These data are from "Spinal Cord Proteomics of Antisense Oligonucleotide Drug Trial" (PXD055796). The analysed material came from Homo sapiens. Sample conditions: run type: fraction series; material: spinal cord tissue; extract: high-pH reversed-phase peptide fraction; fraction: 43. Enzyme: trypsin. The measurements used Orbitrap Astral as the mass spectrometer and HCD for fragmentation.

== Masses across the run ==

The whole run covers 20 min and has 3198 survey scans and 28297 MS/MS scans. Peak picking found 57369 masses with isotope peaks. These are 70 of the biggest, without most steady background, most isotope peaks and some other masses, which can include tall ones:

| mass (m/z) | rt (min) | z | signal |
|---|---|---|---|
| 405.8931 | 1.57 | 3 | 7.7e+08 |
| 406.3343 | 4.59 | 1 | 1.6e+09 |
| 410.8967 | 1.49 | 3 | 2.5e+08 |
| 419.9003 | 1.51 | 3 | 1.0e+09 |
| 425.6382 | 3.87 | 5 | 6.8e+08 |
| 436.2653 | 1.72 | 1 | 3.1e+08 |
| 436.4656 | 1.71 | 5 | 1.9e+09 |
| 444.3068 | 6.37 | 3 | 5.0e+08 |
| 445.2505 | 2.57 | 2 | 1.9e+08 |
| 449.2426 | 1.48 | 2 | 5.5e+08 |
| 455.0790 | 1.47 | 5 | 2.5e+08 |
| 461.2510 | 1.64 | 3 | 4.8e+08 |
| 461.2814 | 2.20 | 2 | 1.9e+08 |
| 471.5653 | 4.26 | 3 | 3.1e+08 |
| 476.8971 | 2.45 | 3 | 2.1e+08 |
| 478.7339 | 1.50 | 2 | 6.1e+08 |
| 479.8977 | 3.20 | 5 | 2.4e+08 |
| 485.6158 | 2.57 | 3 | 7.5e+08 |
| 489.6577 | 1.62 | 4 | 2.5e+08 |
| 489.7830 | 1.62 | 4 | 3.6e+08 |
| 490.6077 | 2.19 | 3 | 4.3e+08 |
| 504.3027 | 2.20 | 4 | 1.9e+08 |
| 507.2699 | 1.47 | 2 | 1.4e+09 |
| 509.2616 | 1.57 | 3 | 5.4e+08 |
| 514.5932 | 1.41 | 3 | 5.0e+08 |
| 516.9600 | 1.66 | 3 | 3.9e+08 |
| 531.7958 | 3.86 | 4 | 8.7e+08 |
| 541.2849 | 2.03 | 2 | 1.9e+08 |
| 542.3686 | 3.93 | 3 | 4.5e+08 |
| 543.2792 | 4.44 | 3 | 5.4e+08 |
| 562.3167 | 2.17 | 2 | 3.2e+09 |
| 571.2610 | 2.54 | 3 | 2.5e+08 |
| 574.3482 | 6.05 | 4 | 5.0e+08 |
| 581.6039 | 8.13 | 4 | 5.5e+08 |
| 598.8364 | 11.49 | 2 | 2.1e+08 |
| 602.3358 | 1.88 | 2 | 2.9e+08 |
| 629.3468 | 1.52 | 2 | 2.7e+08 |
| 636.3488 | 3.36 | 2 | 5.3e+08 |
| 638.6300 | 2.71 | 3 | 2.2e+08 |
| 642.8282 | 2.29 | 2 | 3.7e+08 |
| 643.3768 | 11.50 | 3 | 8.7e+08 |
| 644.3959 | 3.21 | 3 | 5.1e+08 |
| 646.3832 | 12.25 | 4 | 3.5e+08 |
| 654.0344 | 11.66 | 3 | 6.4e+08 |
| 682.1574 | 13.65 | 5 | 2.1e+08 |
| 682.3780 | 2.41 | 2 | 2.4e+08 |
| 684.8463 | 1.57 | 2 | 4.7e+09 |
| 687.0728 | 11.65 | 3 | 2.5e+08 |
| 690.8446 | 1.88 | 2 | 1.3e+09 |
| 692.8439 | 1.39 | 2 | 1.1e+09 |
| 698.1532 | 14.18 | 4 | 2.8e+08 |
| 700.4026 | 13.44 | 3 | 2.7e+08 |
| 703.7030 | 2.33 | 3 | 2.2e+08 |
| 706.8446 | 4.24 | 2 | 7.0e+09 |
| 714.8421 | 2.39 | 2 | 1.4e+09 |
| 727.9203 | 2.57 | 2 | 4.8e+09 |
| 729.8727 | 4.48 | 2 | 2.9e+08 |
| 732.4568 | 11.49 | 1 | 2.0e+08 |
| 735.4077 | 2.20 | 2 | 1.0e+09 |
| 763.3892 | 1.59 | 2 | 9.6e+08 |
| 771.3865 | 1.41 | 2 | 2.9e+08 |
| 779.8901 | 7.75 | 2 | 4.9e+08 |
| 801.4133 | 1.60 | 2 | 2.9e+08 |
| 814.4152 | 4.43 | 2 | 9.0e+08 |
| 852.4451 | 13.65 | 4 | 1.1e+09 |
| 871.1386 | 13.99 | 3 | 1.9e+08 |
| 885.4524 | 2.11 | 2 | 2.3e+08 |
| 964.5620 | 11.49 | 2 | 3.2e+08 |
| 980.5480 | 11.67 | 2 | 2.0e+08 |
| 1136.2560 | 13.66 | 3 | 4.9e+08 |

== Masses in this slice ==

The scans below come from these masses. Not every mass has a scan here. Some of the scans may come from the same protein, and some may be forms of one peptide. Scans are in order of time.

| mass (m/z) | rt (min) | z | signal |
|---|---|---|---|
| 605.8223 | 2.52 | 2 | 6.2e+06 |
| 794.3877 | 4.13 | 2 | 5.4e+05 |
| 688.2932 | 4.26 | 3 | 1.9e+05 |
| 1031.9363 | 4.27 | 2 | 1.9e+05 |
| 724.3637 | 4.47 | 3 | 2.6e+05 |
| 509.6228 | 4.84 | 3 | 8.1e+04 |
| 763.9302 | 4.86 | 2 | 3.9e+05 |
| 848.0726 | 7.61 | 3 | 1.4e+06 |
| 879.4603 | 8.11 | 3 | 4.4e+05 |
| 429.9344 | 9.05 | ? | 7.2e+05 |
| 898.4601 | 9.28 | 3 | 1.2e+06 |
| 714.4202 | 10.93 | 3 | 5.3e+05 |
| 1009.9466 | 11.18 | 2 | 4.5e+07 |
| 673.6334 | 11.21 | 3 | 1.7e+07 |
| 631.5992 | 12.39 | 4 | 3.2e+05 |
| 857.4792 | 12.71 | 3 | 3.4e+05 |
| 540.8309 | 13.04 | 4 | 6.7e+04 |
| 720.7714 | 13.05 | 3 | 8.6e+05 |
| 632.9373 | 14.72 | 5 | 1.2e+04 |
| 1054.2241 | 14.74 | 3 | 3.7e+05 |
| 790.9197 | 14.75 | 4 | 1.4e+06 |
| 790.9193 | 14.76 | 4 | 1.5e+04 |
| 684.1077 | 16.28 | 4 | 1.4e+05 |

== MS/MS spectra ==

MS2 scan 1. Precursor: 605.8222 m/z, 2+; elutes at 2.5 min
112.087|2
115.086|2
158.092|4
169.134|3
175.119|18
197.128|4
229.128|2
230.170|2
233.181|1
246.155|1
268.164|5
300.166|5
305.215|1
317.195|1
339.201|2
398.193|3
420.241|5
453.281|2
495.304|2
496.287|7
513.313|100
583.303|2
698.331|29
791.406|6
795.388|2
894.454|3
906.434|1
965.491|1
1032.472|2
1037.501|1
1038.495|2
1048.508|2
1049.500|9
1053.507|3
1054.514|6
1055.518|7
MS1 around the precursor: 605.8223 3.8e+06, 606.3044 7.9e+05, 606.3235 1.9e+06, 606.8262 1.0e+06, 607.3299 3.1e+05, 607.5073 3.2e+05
Matched peaks:
* 112.09 = Imm-R-NH3
* 158.09 = y1-NH3
* 169.13 = internal PV-CO
* 175.12 = y1
* 197.13 = internal PV
* 229.13 = y2-NH3
* 246.16 = y2
* 268.16 = internal PVA
* 300.17 = y3-NH3
* 305.22 = intact tag
* 317.20 = y3
* 339.20 = internal PVAA
* 420.24 = b1
* 496.29 = y5-NH3
* 513.31 = y5
* 583.30 = b2
* 698.33 = b3
* 791.41 = y7
* 795.39 = b4
* 894.45 = b5
* 965.49 = b6
Candidates: {"[TMTpro]-DYDPVAAR": "99%"}
Source protein: Microtubule-associated protein RP/EB family member 1 (MAPRE1, Q15691)

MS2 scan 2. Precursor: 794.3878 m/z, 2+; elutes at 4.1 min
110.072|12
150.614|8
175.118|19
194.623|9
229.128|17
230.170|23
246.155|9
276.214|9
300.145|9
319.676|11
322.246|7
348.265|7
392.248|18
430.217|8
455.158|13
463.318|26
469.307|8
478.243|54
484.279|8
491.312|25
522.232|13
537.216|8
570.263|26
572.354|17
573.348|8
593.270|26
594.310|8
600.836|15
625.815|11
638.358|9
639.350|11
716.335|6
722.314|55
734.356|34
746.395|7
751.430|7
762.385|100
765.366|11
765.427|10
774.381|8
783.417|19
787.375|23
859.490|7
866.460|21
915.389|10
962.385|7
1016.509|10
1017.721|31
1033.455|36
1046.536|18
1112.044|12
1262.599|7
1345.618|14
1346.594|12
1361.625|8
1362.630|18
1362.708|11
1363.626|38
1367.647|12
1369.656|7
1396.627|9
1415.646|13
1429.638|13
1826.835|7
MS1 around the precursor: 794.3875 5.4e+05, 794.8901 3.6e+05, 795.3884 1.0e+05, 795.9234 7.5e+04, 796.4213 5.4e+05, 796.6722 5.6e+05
Matched peaks:
* 175.12 = y1
* 229.13 = y2-NH3
* 246.16 = y2
* 392.25 = b1
* 463.32 = a2
* 478.24 = y4
* 491.31 = b2
* 593.27 = y5
* 638.36 = b3
* 722.31 = y6
* 751.43 = b4
* 762.39 = precursor-CH4SO++
* 866.46 = b5
* 1033.46 = y9-CH4SO
* 1046.54 = b7-CH4SO
Candidates: {"[TMTpro]-SVM[Oxidation]IDEDMTAR": "99%"}
Source protein: Scaffold protein ILK (ILK, Q13418)

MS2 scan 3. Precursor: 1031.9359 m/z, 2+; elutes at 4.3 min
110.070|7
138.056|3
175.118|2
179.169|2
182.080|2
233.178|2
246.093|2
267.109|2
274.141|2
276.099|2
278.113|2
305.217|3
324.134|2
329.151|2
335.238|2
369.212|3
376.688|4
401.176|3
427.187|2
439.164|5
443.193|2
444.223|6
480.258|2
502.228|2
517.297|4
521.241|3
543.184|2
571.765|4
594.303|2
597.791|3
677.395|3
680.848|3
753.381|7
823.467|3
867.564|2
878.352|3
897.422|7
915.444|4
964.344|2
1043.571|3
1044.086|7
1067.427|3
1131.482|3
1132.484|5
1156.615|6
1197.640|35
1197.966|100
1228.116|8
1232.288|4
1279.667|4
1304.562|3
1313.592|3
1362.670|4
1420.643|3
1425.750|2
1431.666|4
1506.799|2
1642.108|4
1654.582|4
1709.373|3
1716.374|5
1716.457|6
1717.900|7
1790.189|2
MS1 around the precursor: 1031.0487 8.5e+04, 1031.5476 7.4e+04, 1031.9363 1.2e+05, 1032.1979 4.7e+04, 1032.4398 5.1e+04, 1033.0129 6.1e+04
Matched peaks:
* 182.08 = y1
* 439.16 = y4-H2O
* 594.30 = b3
* 897.42 = b6-H2O
* 1132.48 = b8
* 1304.56 = b10
* 1654.58 = y16-NH3
Candidates: {"[TMTpro]-SDSGTYGC[Carbamidomethyl]TATSNMGSY": "85%"}
Source protein: Cell adhesion molecule 3 (CADM3, Q8N126)

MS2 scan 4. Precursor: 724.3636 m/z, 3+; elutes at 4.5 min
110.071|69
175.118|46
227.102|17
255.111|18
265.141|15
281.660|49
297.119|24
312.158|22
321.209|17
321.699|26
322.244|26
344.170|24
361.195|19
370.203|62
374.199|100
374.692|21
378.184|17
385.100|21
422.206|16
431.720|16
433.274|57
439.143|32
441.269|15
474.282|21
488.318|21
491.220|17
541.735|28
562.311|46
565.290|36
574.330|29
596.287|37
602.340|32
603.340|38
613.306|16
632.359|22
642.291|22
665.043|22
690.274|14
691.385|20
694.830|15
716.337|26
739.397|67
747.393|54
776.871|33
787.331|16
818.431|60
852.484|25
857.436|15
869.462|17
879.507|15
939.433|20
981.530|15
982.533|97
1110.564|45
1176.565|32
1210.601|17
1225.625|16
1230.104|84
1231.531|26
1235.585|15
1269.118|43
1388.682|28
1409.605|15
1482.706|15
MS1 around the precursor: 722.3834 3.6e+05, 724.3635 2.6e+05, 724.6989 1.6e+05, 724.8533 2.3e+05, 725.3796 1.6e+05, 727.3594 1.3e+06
Matched peaks:
* 110.07 = Imm-H
* 175.12 = y1
* 344.17 = y2-NH3
* 361.20 = y2
* 370.20 = y5++
* 433.27 = b1
* 474.28 = y3
* 562.31 = b2
* 565.29 = internal HQLW
* 602.34 = y4
* 739.40 = y5
* 747.39 = b4
* 776.87 = b11-NH3++
* 818.43 = b5
* 852.48 = y6
* 981.53 = y7
* 1110.56 = y8
Candidates: {"[TMTpro]-QEQGAENEELHQLWR": "99%"}
Source protein: Superkiller complex protein 3 (SKIC3, Q6PGP7)

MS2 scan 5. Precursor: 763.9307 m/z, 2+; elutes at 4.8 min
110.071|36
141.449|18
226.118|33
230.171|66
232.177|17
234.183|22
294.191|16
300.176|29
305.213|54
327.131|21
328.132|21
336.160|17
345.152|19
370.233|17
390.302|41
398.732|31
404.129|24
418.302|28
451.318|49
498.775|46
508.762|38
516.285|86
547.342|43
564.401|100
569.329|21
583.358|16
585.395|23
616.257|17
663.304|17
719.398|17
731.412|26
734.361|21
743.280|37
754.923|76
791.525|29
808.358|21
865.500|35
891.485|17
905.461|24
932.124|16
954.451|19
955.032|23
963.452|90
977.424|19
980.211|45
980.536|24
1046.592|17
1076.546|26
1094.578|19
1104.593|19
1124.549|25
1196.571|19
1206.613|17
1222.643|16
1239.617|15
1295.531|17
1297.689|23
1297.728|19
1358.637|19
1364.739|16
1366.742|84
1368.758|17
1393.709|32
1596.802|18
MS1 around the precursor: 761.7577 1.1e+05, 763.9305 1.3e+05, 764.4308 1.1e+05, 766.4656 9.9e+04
Matched peaks:
* 305.21 = intact tag
* 390.30 = a1
* 418.30 = b1
* 451.32 = y1
* 547.34 = b2
* 564.40 = y2
* 719.40 = b4
* 754.92 = precursor-H2O++
* 865.50 = y5
* 963.45 = b6
* 980.54 = y6
* 1076.55 = b7
Candidates: {"[TMTpro]-IEDGEDLK[TMTpro]": "95%"}
Source protein: Unconventional myosin-IXb (MYO9B, Q13459)

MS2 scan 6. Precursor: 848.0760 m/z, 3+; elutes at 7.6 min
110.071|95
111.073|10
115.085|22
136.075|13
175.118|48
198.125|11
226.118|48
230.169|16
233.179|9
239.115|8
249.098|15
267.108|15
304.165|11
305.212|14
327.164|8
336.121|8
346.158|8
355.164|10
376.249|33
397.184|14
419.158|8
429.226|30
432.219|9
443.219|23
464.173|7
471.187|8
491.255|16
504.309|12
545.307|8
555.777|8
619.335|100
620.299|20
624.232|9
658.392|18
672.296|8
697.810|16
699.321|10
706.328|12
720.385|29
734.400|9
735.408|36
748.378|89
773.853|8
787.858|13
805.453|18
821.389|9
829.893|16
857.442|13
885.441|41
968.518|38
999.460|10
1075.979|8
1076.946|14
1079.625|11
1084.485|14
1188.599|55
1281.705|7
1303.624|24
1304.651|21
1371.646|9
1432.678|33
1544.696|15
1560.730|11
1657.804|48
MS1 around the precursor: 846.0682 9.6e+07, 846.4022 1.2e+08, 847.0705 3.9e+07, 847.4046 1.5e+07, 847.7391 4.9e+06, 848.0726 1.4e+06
Matched peaks:
* 110.07 = Imm-H
* 111.07 = Imm-H isotope
* 136.08 = Imm-Y
* 175.12 = y1
* 198.13 = internal PQ-CO
* 226.12 = internal PQ
* 239.12 = internal EH-CO
* 249.10 = internal EH-H2O
* 267.11 = internal EH
* 304.17 = y2
* 305.21 = intact tag
* 336.12 = internal DGY
* 376.25 = b1
* 432.22 = y3
* 443.22 = b5++
* 504.31 = b2
* 545.31 = y4
* 555.78 = b7++
* 619.34 = b3
* 620.30 = b8++
* 658.39 = y5
* 697.81 = b10-NH3++
* 706.33 = b10++
* 720.39 = a4
* 748.38 = b4
* 787.86 = b11++
* 805.45 = y6
* 857.44 = a5
* 885.44 = b5
* 968.52 = y7
* 999.46 = b14++
* 1188.60 = y9
* 1303.62 = y10
* 1432.68 = y11
* 1560.73 = y12
* 1657.80 = y13
Candidates: {"[TMTpro]-AQDEHPQEDGYYFLLQER": "99%"}
Source protein: Unconventional myosin-IXb (MYO9B, Q13459)

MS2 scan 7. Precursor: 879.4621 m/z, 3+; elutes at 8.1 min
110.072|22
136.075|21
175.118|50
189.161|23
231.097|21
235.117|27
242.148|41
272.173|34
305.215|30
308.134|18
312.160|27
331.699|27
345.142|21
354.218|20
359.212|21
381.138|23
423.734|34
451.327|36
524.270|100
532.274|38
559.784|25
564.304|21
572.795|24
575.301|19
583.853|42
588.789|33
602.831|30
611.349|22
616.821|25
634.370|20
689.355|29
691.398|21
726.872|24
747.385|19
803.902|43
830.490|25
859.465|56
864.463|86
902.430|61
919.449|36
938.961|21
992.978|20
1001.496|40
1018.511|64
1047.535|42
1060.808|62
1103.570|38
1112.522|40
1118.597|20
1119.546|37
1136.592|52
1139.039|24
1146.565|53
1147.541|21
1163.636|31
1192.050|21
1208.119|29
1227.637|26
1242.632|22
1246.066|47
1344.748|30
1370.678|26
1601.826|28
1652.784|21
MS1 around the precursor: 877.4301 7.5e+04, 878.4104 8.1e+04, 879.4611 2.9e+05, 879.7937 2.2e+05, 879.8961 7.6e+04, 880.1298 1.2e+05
Matched peaks:
* 175.12 = y1
* 305.22 = intact tag
* 532.27 = y4
* 634.37 = b3
* 689.36 = y5
* 864.46 = b5
* 902.43 = y7-NH3
* 919.45 = y7
* 1001.50 = y8-NH3
* 1018.51 = y8
* 1047.54 = b7-H2O
* 1119.55 = b8-NH3
* 1136.59 = b8
* 1146.57 = y9
* 1242.63 = y10-NH3
* 1370.68 = y11-NH3
* 1601.83 = b12-NH3
Candidates: {"[TMTpro]-SLETENSALQLQVTER[Deamidated]EEVR": "40%"}
Source protein: Lamin-B1 (LMNB1, P20700), if the peptide is right

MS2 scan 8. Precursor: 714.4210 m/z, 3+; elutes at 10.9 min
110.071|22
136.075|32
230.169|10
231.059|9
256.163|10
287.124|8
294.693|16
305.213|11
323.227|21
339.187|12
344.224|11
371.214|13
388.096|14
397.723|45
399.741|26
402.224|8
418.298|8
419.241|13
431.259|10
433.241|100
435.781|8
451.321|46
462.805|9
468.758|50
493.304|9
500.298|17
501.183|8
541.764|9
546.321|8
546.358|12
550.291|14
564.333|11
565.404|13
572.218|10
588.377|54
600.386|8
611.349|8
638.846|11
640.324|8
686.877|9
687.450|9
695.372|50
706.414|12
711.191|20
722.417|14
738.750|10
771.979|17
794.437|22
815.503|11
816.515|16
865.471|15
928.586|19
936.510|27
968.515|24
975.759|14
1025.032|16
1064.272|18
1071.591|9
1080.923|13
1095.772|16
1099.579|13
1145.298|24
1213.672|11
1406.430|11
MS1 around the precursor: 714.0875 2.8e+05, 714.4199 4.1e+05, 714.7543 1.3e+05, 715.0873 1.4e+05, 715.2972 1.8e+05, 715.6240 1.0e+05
Matched peaks:
* 110.07 = Imm-H
* 136.08 = Imm-Y
* 294.69 = y2++
* 305.21 = intact tag
* 344.22 = y3++
* 399.74 = y4-NH3++
* 451.32 = y1
* 546.32 = b3-H2O
* 564.33 = b3
* 588.38 = y2
* 687.45 = y3
* 695.37 = b4
* 794.44 = b5
* 815.50 = y4
* 865.47 = b6
* 928.59 = y5
* 936.51 = b7
* 1099.58 = b8
Candidates: {"[TMTpro]-SATMVAAYLIQVHK[TMTpro] isolated at M+1": "99%"}
Source protein: Phosphatidylglycerophosphatase and protein-tyrosine phosphatase 1 (PTPMT1, Q8WUK0)

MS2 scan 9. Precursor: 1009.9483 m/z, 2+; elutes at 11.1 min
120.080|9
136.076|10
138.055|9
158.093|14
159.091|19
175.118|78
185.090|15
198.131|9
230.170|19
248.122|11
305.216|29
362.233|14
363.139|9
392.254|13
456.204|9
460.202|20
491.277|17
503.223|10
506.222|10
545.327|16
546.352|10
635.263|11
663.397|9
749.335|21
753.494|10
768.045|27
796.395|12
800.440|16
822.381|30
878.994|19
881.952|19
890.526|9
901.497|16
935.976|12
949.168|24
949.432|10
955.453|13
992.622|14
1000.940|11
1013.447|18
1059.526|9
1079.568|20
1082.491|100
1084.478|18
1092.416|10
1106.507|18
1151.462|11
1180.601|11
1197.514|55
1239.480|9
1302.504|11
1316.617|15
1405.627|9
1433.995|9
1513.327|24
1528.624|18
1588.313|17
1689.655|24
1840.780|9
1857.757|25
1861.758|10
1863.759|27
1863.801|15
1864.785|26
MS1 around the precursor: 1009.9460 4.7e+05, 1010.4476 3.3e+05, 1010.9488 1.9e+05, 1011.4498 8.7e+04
Matched peaks:
* 120.08 = Imm-F
* 158.09 = y1-NH3
* 159.09 = Imm-W
* 175.12 = y1
* 305.22 = intact tag
* 362.23 = b1
* 460.20 = internal WC[Carbamidomethyl]I
* 491.28 = b2
* 635.26 = internal DFWW
* 749.34 = y5
* 822.38 = b5
* 1000.94 = precursor-H2O++
* 1082.49 = y7
* 1084.48 = b7
* 1197.51 = y8
* 1528.62 = y11
Candidates: {"[TMTpro]-GESEDDFWWC[Carbamidomethyl]IDR": "99%"}
Source protein: S-adenosylhomocysteine hydrolase-like protein 1 (AHCYL1, O43865) (or a close relative)

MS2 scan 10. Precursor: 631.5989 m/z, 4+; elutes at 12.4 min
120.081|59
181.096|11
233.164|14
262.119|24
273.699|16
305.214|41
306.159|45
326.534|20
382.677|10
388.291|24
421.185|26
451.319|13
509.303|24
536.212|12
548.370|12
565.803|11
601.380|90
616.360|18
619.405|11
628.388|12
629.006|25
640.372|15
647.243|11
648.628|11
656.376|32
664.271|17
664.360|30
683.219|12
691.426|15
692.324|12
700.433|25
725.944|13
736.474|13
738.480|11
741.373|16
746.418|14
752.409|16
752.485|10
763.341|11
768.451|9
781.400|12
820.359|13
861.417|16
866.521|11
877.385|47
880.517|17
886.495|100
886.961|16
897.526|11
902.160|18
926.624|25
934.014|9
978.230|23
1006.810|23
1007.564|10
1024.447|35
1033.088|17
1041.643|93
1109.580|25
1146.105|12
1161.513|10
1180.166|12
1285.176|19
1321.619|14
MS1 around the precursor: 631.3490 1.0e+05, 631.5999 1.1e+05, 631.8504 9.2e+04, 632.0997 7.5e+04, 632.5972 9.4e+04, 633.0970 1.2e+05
Matched peaks:
* 120.08 = Imm-F
* 262.12 = internal FGG
* 305.21 = intact tag
* 306.16 = y2
* 421.19 = y3
* 509.30 = b2
* 536.21 = y4
* 601.38 = b5++
* 647.24 = y5-NH3
* 656.38 = b3
* 664.27 = y5
* 691.43 = b7-H2O++
* 700.43 = b7++
* 763.34 = y6
* 820.36 = y7
* 877.39 = y8
* 880.52 = b11++
* 934.01 = y14++
* 1024.45 = y9
* 1321.62 = y12
Candidates: {"[TMTpro]-GFFIK[TMTpro]PTVFGGVQDDMR isolated at M+1": "99%"}
Source protein: Aldehyde dehydrogenase X, mitochondrial (ALDH1B1, P30837)

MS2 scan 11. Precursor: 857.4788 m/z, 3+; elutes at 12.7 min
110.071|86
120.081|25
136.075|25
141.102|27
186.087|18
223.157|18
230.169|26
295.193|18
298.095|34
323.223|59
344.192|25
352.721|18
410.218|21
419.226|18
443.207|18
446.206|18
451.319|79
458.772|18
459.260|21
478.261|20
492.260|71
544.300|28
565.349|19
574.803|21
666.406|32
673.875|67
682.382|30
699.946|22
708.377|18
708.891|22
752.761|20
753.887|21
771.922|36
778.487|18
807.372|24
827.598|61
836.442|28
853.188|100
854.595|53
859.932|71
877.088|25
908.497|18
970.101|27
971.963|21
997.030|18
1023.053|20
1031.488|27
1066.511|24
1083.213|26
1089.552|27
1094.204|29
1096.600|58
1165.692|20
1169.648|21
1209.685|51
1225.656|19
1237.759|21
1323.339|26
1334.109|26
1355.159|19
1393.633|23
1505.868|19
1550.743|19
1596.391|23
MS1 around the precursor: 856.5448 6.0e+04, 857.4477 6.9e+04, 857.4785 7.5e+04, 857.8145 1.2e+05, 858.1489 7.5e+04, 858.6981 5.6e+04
Matched peaks:
* 110.07 = Imm-H
* 120.08 = Imm-F
* 446.21 = internal C[Carbamidomethyl]LTA
* 451.32 = y1
* 666.41 = y3
* 673.88 = b9++
* 753.89 = b10++
* 836.44 = b5
* 1096.60 = b7
* 1209.69 = b8
Candidates: {"[TMTpro]-TQSTNFLIHC[Carbamidomethyl]LTALSQK[TMTpro]": "90%"}
Source protein: Unconventional myosin-IXb (MYO9B, Q13459)

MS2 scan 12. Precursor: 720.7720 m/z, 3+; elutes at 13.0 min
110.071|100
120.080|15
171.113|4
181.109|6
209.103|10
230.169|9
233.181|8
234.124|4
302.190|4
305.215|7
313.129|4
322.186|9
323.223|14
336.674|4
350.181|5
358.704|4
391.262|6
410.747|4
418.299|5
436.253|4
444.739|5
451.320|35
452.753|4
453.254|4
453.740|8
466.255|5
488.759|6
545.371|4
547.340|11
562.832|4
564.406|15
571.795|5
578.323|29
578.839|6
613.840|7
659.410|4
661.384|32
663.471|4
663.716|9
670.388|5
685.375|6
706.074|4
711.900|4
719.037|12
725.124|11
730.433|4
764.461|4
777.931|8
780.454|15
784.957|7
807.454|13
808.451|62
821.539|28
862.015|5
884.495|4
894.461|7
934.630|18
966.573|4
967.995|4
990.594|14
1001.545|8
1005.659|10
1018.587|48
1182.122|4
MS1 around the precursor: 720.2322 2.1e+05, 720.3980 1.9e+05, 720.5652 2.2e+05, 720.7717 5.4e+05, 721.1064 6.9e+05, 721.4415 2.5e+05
Matched peaks:
* 110.07 = Imm-H
* 120.08 = Imm-F
* 181.11 = internal HA-CO
* 209.10 = internal HA
* 305.22 = intact tag
* 322.19 = internal IHA
* 418.30 = b1
* 451.32 = y1
* 547.34 = b2
* 564.41 = y2
* 578.32 = b7++
* 613.84 = b8++
* 661.38 = b3
* 663.47 = y3
* 670.39 = b9++
* 711.90 = b10-H2O++
* 780.45 = a4
* 808.45 = b4
* 821.54 = y5
* 934.63 = y6
* 990.59 = a6
* 1005.66 = y7
* 1018.59 = b6
Candidates: {"[TMTpro]-LENFPIHAITGVLK[TMTpro]": "99%"}
Source protein: Unconventional myosin-IXb (MYO9B, Q13459)

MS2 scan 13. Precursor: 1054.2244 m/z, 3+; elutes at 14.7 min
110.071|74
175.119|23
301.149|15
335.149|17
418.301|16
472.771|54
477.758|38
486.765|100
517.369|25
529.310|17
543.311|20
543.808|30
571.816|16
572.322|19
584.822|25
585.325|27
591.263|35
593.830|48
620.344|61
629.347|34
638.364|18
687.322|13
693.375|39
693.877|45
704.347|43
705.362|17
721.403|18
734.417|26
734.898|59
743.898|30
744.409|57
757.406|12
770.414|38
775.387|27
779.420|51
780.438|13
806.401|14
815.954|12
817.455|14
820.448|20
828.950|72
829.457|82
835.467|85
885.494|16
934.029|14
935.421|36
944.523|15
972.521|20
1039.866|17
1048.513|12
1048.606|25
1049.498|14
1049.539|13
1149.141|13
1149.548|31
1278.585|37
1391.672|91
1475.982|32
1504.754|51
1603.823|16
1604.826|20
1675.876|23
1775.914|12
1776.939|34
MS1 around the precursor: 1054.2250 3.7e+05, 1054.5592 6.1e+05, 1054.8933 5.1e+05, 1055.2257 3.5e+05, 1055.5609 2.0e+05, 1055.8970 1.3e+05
Matched peaks:
* 110.07 = Imm-H
* 175.12 = y1
* 301.15 = internal TAQ
* 335.15 = y2
* 418.30 = b1
* 477.76 = b6-H2O++
* 486.77 = b6++
* 517.37 = b2
* 543.31 = b7++
* 584.82 = b8-H2O++
* 585.33 = b8-H2O++ isotope
* 591.26 = y5
* 593.83 = b8++
* 620.34 = b9-H2O++
* 629.35 = b9++
* 687.32 = y6-NH3
* 693.38 = b10++
* 693.88 = b10++ isotope
* 704.35 = y6
* 734.42 = b4
* 734.90 = b11-H2O++
* 743.90 = b11++
* 770.41 = b12-H2O++
* 775.39 = y7
* 779.42 = b12++
* 817.46 = b5-H2O
* 820.45 = b13-NH3++
* 828.95 = b13++
* 829.46 = b13++ isotope
* 835.47 = b5
* 885.49 = b14++
* 935.42 = y8
* 944.52 = a6
* 972.52 = b6
* 1048.51 = y9
* 1149.55 = y10
* 1278.59 = y11
* 1391.67 = y12
* 1504.75 = y13
* 1603.82 = y14
* 1604.83 = y14 isotope
* 1775.91 = y16
Candidates: {"[TMTpro]-IVGC[Carbamidomethyl]THITAQTAVLIETLC[Carbamidomethyl]ALGAQC[Carbamidomethyl]R": "99%"}
Source protein: S-adenosylhomocysteine hydrolase-like protein 1 (AHCYL1, O43865)

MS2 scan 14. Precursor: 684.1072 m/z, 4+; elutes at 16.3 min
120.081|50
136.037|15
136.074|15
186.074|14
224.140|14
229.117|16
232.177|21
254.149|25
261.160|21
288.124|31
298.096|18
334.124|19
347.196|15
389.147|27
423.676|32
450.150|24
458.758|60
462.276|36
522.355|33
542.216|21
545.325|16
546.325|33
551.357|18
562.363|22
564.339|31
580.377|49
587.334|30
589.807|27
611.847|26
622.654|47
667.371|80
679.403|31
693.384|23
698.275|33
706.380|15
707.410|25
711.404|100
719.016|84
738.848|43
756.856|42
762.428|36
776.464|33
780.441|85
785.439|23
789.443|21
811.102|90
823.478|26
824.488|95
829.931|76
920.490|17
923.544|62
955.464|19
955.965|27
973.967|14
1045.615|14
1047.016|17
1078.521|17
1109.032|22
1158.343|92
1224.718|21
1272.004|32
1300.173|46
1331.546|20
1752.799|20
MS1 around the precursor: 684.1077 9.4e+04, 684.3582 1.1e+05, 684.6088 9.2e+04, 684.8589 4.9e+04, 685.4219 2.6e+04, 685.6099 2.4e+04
Matched peaks:
* 120.08 = Imm-F
* 458.76 = y5++
* 546.33 = b3-H2O
* 562.36 = y2-NH3
* 564.34 = b3
* 589.81 = y7++
* 693.38 = b4-H2O
* 711.40 = b4
* 762.43 = y4-NH3
* 824.49 = b5
* 923.54 = b6
* 955.46 = y14++
* 955.97 = y14++ isotope
Candidates: {"[TMTpro]-TGTFIVIDAMMAMMHAEQK[TMTpro]": "90%"}
Source protein: Receptor-type tyrosine-protein phosphatase epsilon (PTPRE, P23469)

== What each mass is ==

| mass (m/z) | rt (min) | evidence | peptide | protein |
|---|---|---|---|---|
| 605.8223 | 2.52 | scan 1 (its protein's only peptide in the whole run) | [TMTpro]-DYDPVAAR | MAPRE1 (rests on one peptide) |
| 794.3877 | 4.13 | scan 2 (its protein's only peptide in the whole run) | [TMTpro]-SVM[Oxidation]IDEDMTAR | ILK (rests on one peptide) |
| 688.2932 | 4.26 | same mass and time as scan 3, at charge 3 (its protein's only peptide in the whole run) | [TMTpro]-SDSGTYGC[Carbamidomethyl]TATSNMGSY | CADM3 (rests on one peptide) |
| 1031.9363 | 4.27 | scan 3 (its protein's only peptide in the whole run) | [TMTpro]-SDSGTYGC[Carbamidomethyl]TATSNMGSY | CADM3 (rests on one peptide) |
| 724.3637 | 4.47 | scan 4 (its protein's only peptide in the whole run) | [TMTpro]-QEQGAENEELHQLWR | SKIC3 (rests on one peptide) |
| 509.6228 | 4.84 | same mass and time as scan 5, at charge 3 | [TMTpro]-IEDGEDLK[TMTpro] | MYO9B |
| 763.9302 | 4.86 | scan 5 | [TMTpro]-IEDGEDLK[TMTpro] | MYO9B |
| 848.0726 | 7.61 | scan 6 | [TMTpro]-AQDEHPQEDGYYFLLQER | MYO9B |
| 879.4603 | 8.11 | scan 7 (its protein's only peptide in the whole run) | [TMTpro]-SLETENSALQLQVTER[Deamidated]EEVR (only a guess) | LMNB1, if the peptide is right (rests on one peptide) |
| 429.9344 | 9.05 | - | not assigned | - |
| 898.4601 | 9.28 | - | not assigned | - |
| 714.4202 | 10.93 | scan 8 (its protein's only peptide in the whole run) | [TMTpro]-SATMVAAYLIQVHK[TMTpro] isolated at M+1 | PTPMT1 (rests on one peptide) |
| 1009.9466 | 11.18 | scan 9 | [TMTpro]-GESEDDFWWC[Carbamidomethyl]IDR | AHCYL1 (or a close relative) |
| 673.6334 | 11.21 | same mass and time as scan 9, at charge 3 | [TMTpro]-GESEDDFWWC[Carbamidomethyl]IDR | AHCYL1 (or a close relative) |
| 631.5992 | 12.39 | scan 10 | [TMTpro]-GFFIK[TMTpro]PTVFGGVQDDMR isolated at M+1 | ALDH1B1 |
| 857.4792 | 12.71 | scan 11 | [TMTpro]-TQSTNFLIHC[Carbamidomethyl]LTALSQK[TMTpro] | MYO9B |
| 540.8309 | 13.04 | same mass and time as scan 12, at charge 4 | [TMTpro]-LENFPIHAITGVLK[TMTpro] | MYO9B |
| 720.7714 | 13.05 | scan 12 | [TMTpro]-LENFPIHAITGVLK[TMTpro] | MYO9B |
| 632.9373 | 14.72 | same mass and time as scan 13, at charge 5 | [TMTpro]-IVGC[Carbamidomethyl]THITAQTAVLIETLC[Carbamidomethyl]ALGAQC[Carbamidomethyl]R | AHCYL1 |
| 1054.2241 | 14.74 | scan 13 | [TMTpro]-IVGC[Carbamidomethyl]THITAQTAVLIETLC[Carbamidomethyl]ALGAQC[Carbamidomethyl]R | AHCYL1 |
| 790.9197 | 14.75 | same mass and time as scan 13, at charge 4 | [TMTpro]-IVGC[Carbamidomethyl]THITAQTAVLIETLC[Carbamidomethyl]ALGAQC[Carbamidomethyl]R | AHCYL1 |
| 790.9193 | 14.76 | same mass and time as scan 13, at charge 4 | [TMTpro]-IVGC[Carbamidomethyl]THITAQTAVLIETLC[Carbamidomethyl]ALGAQC[Carbamidomethyl]R | AHCYL1 |
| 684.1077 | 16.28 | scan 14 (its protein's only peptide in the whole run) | [TMTpro]-TGTFIVIDAMMAMMHAEQK[TMTpro] | PTPRE (rests on one peptide) |

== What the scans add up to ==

- Scans 5, 6, 11 and 12: 4 peptides of Unconventional myosin-IXb (MYO9B, Q13459). These scans cover residues 95-112, 246-262, 371-378 and 1759-1772 of its 2157 residues.
- Scans 9 and 13: 2 peptides of S-adenosylhomocysteine hydrolase-like protein 1 (AHCYL1, O43865). These scans cover residues 148-173 and 202-214 of its 530 residues. 1 of the peptides could also come from a close relative.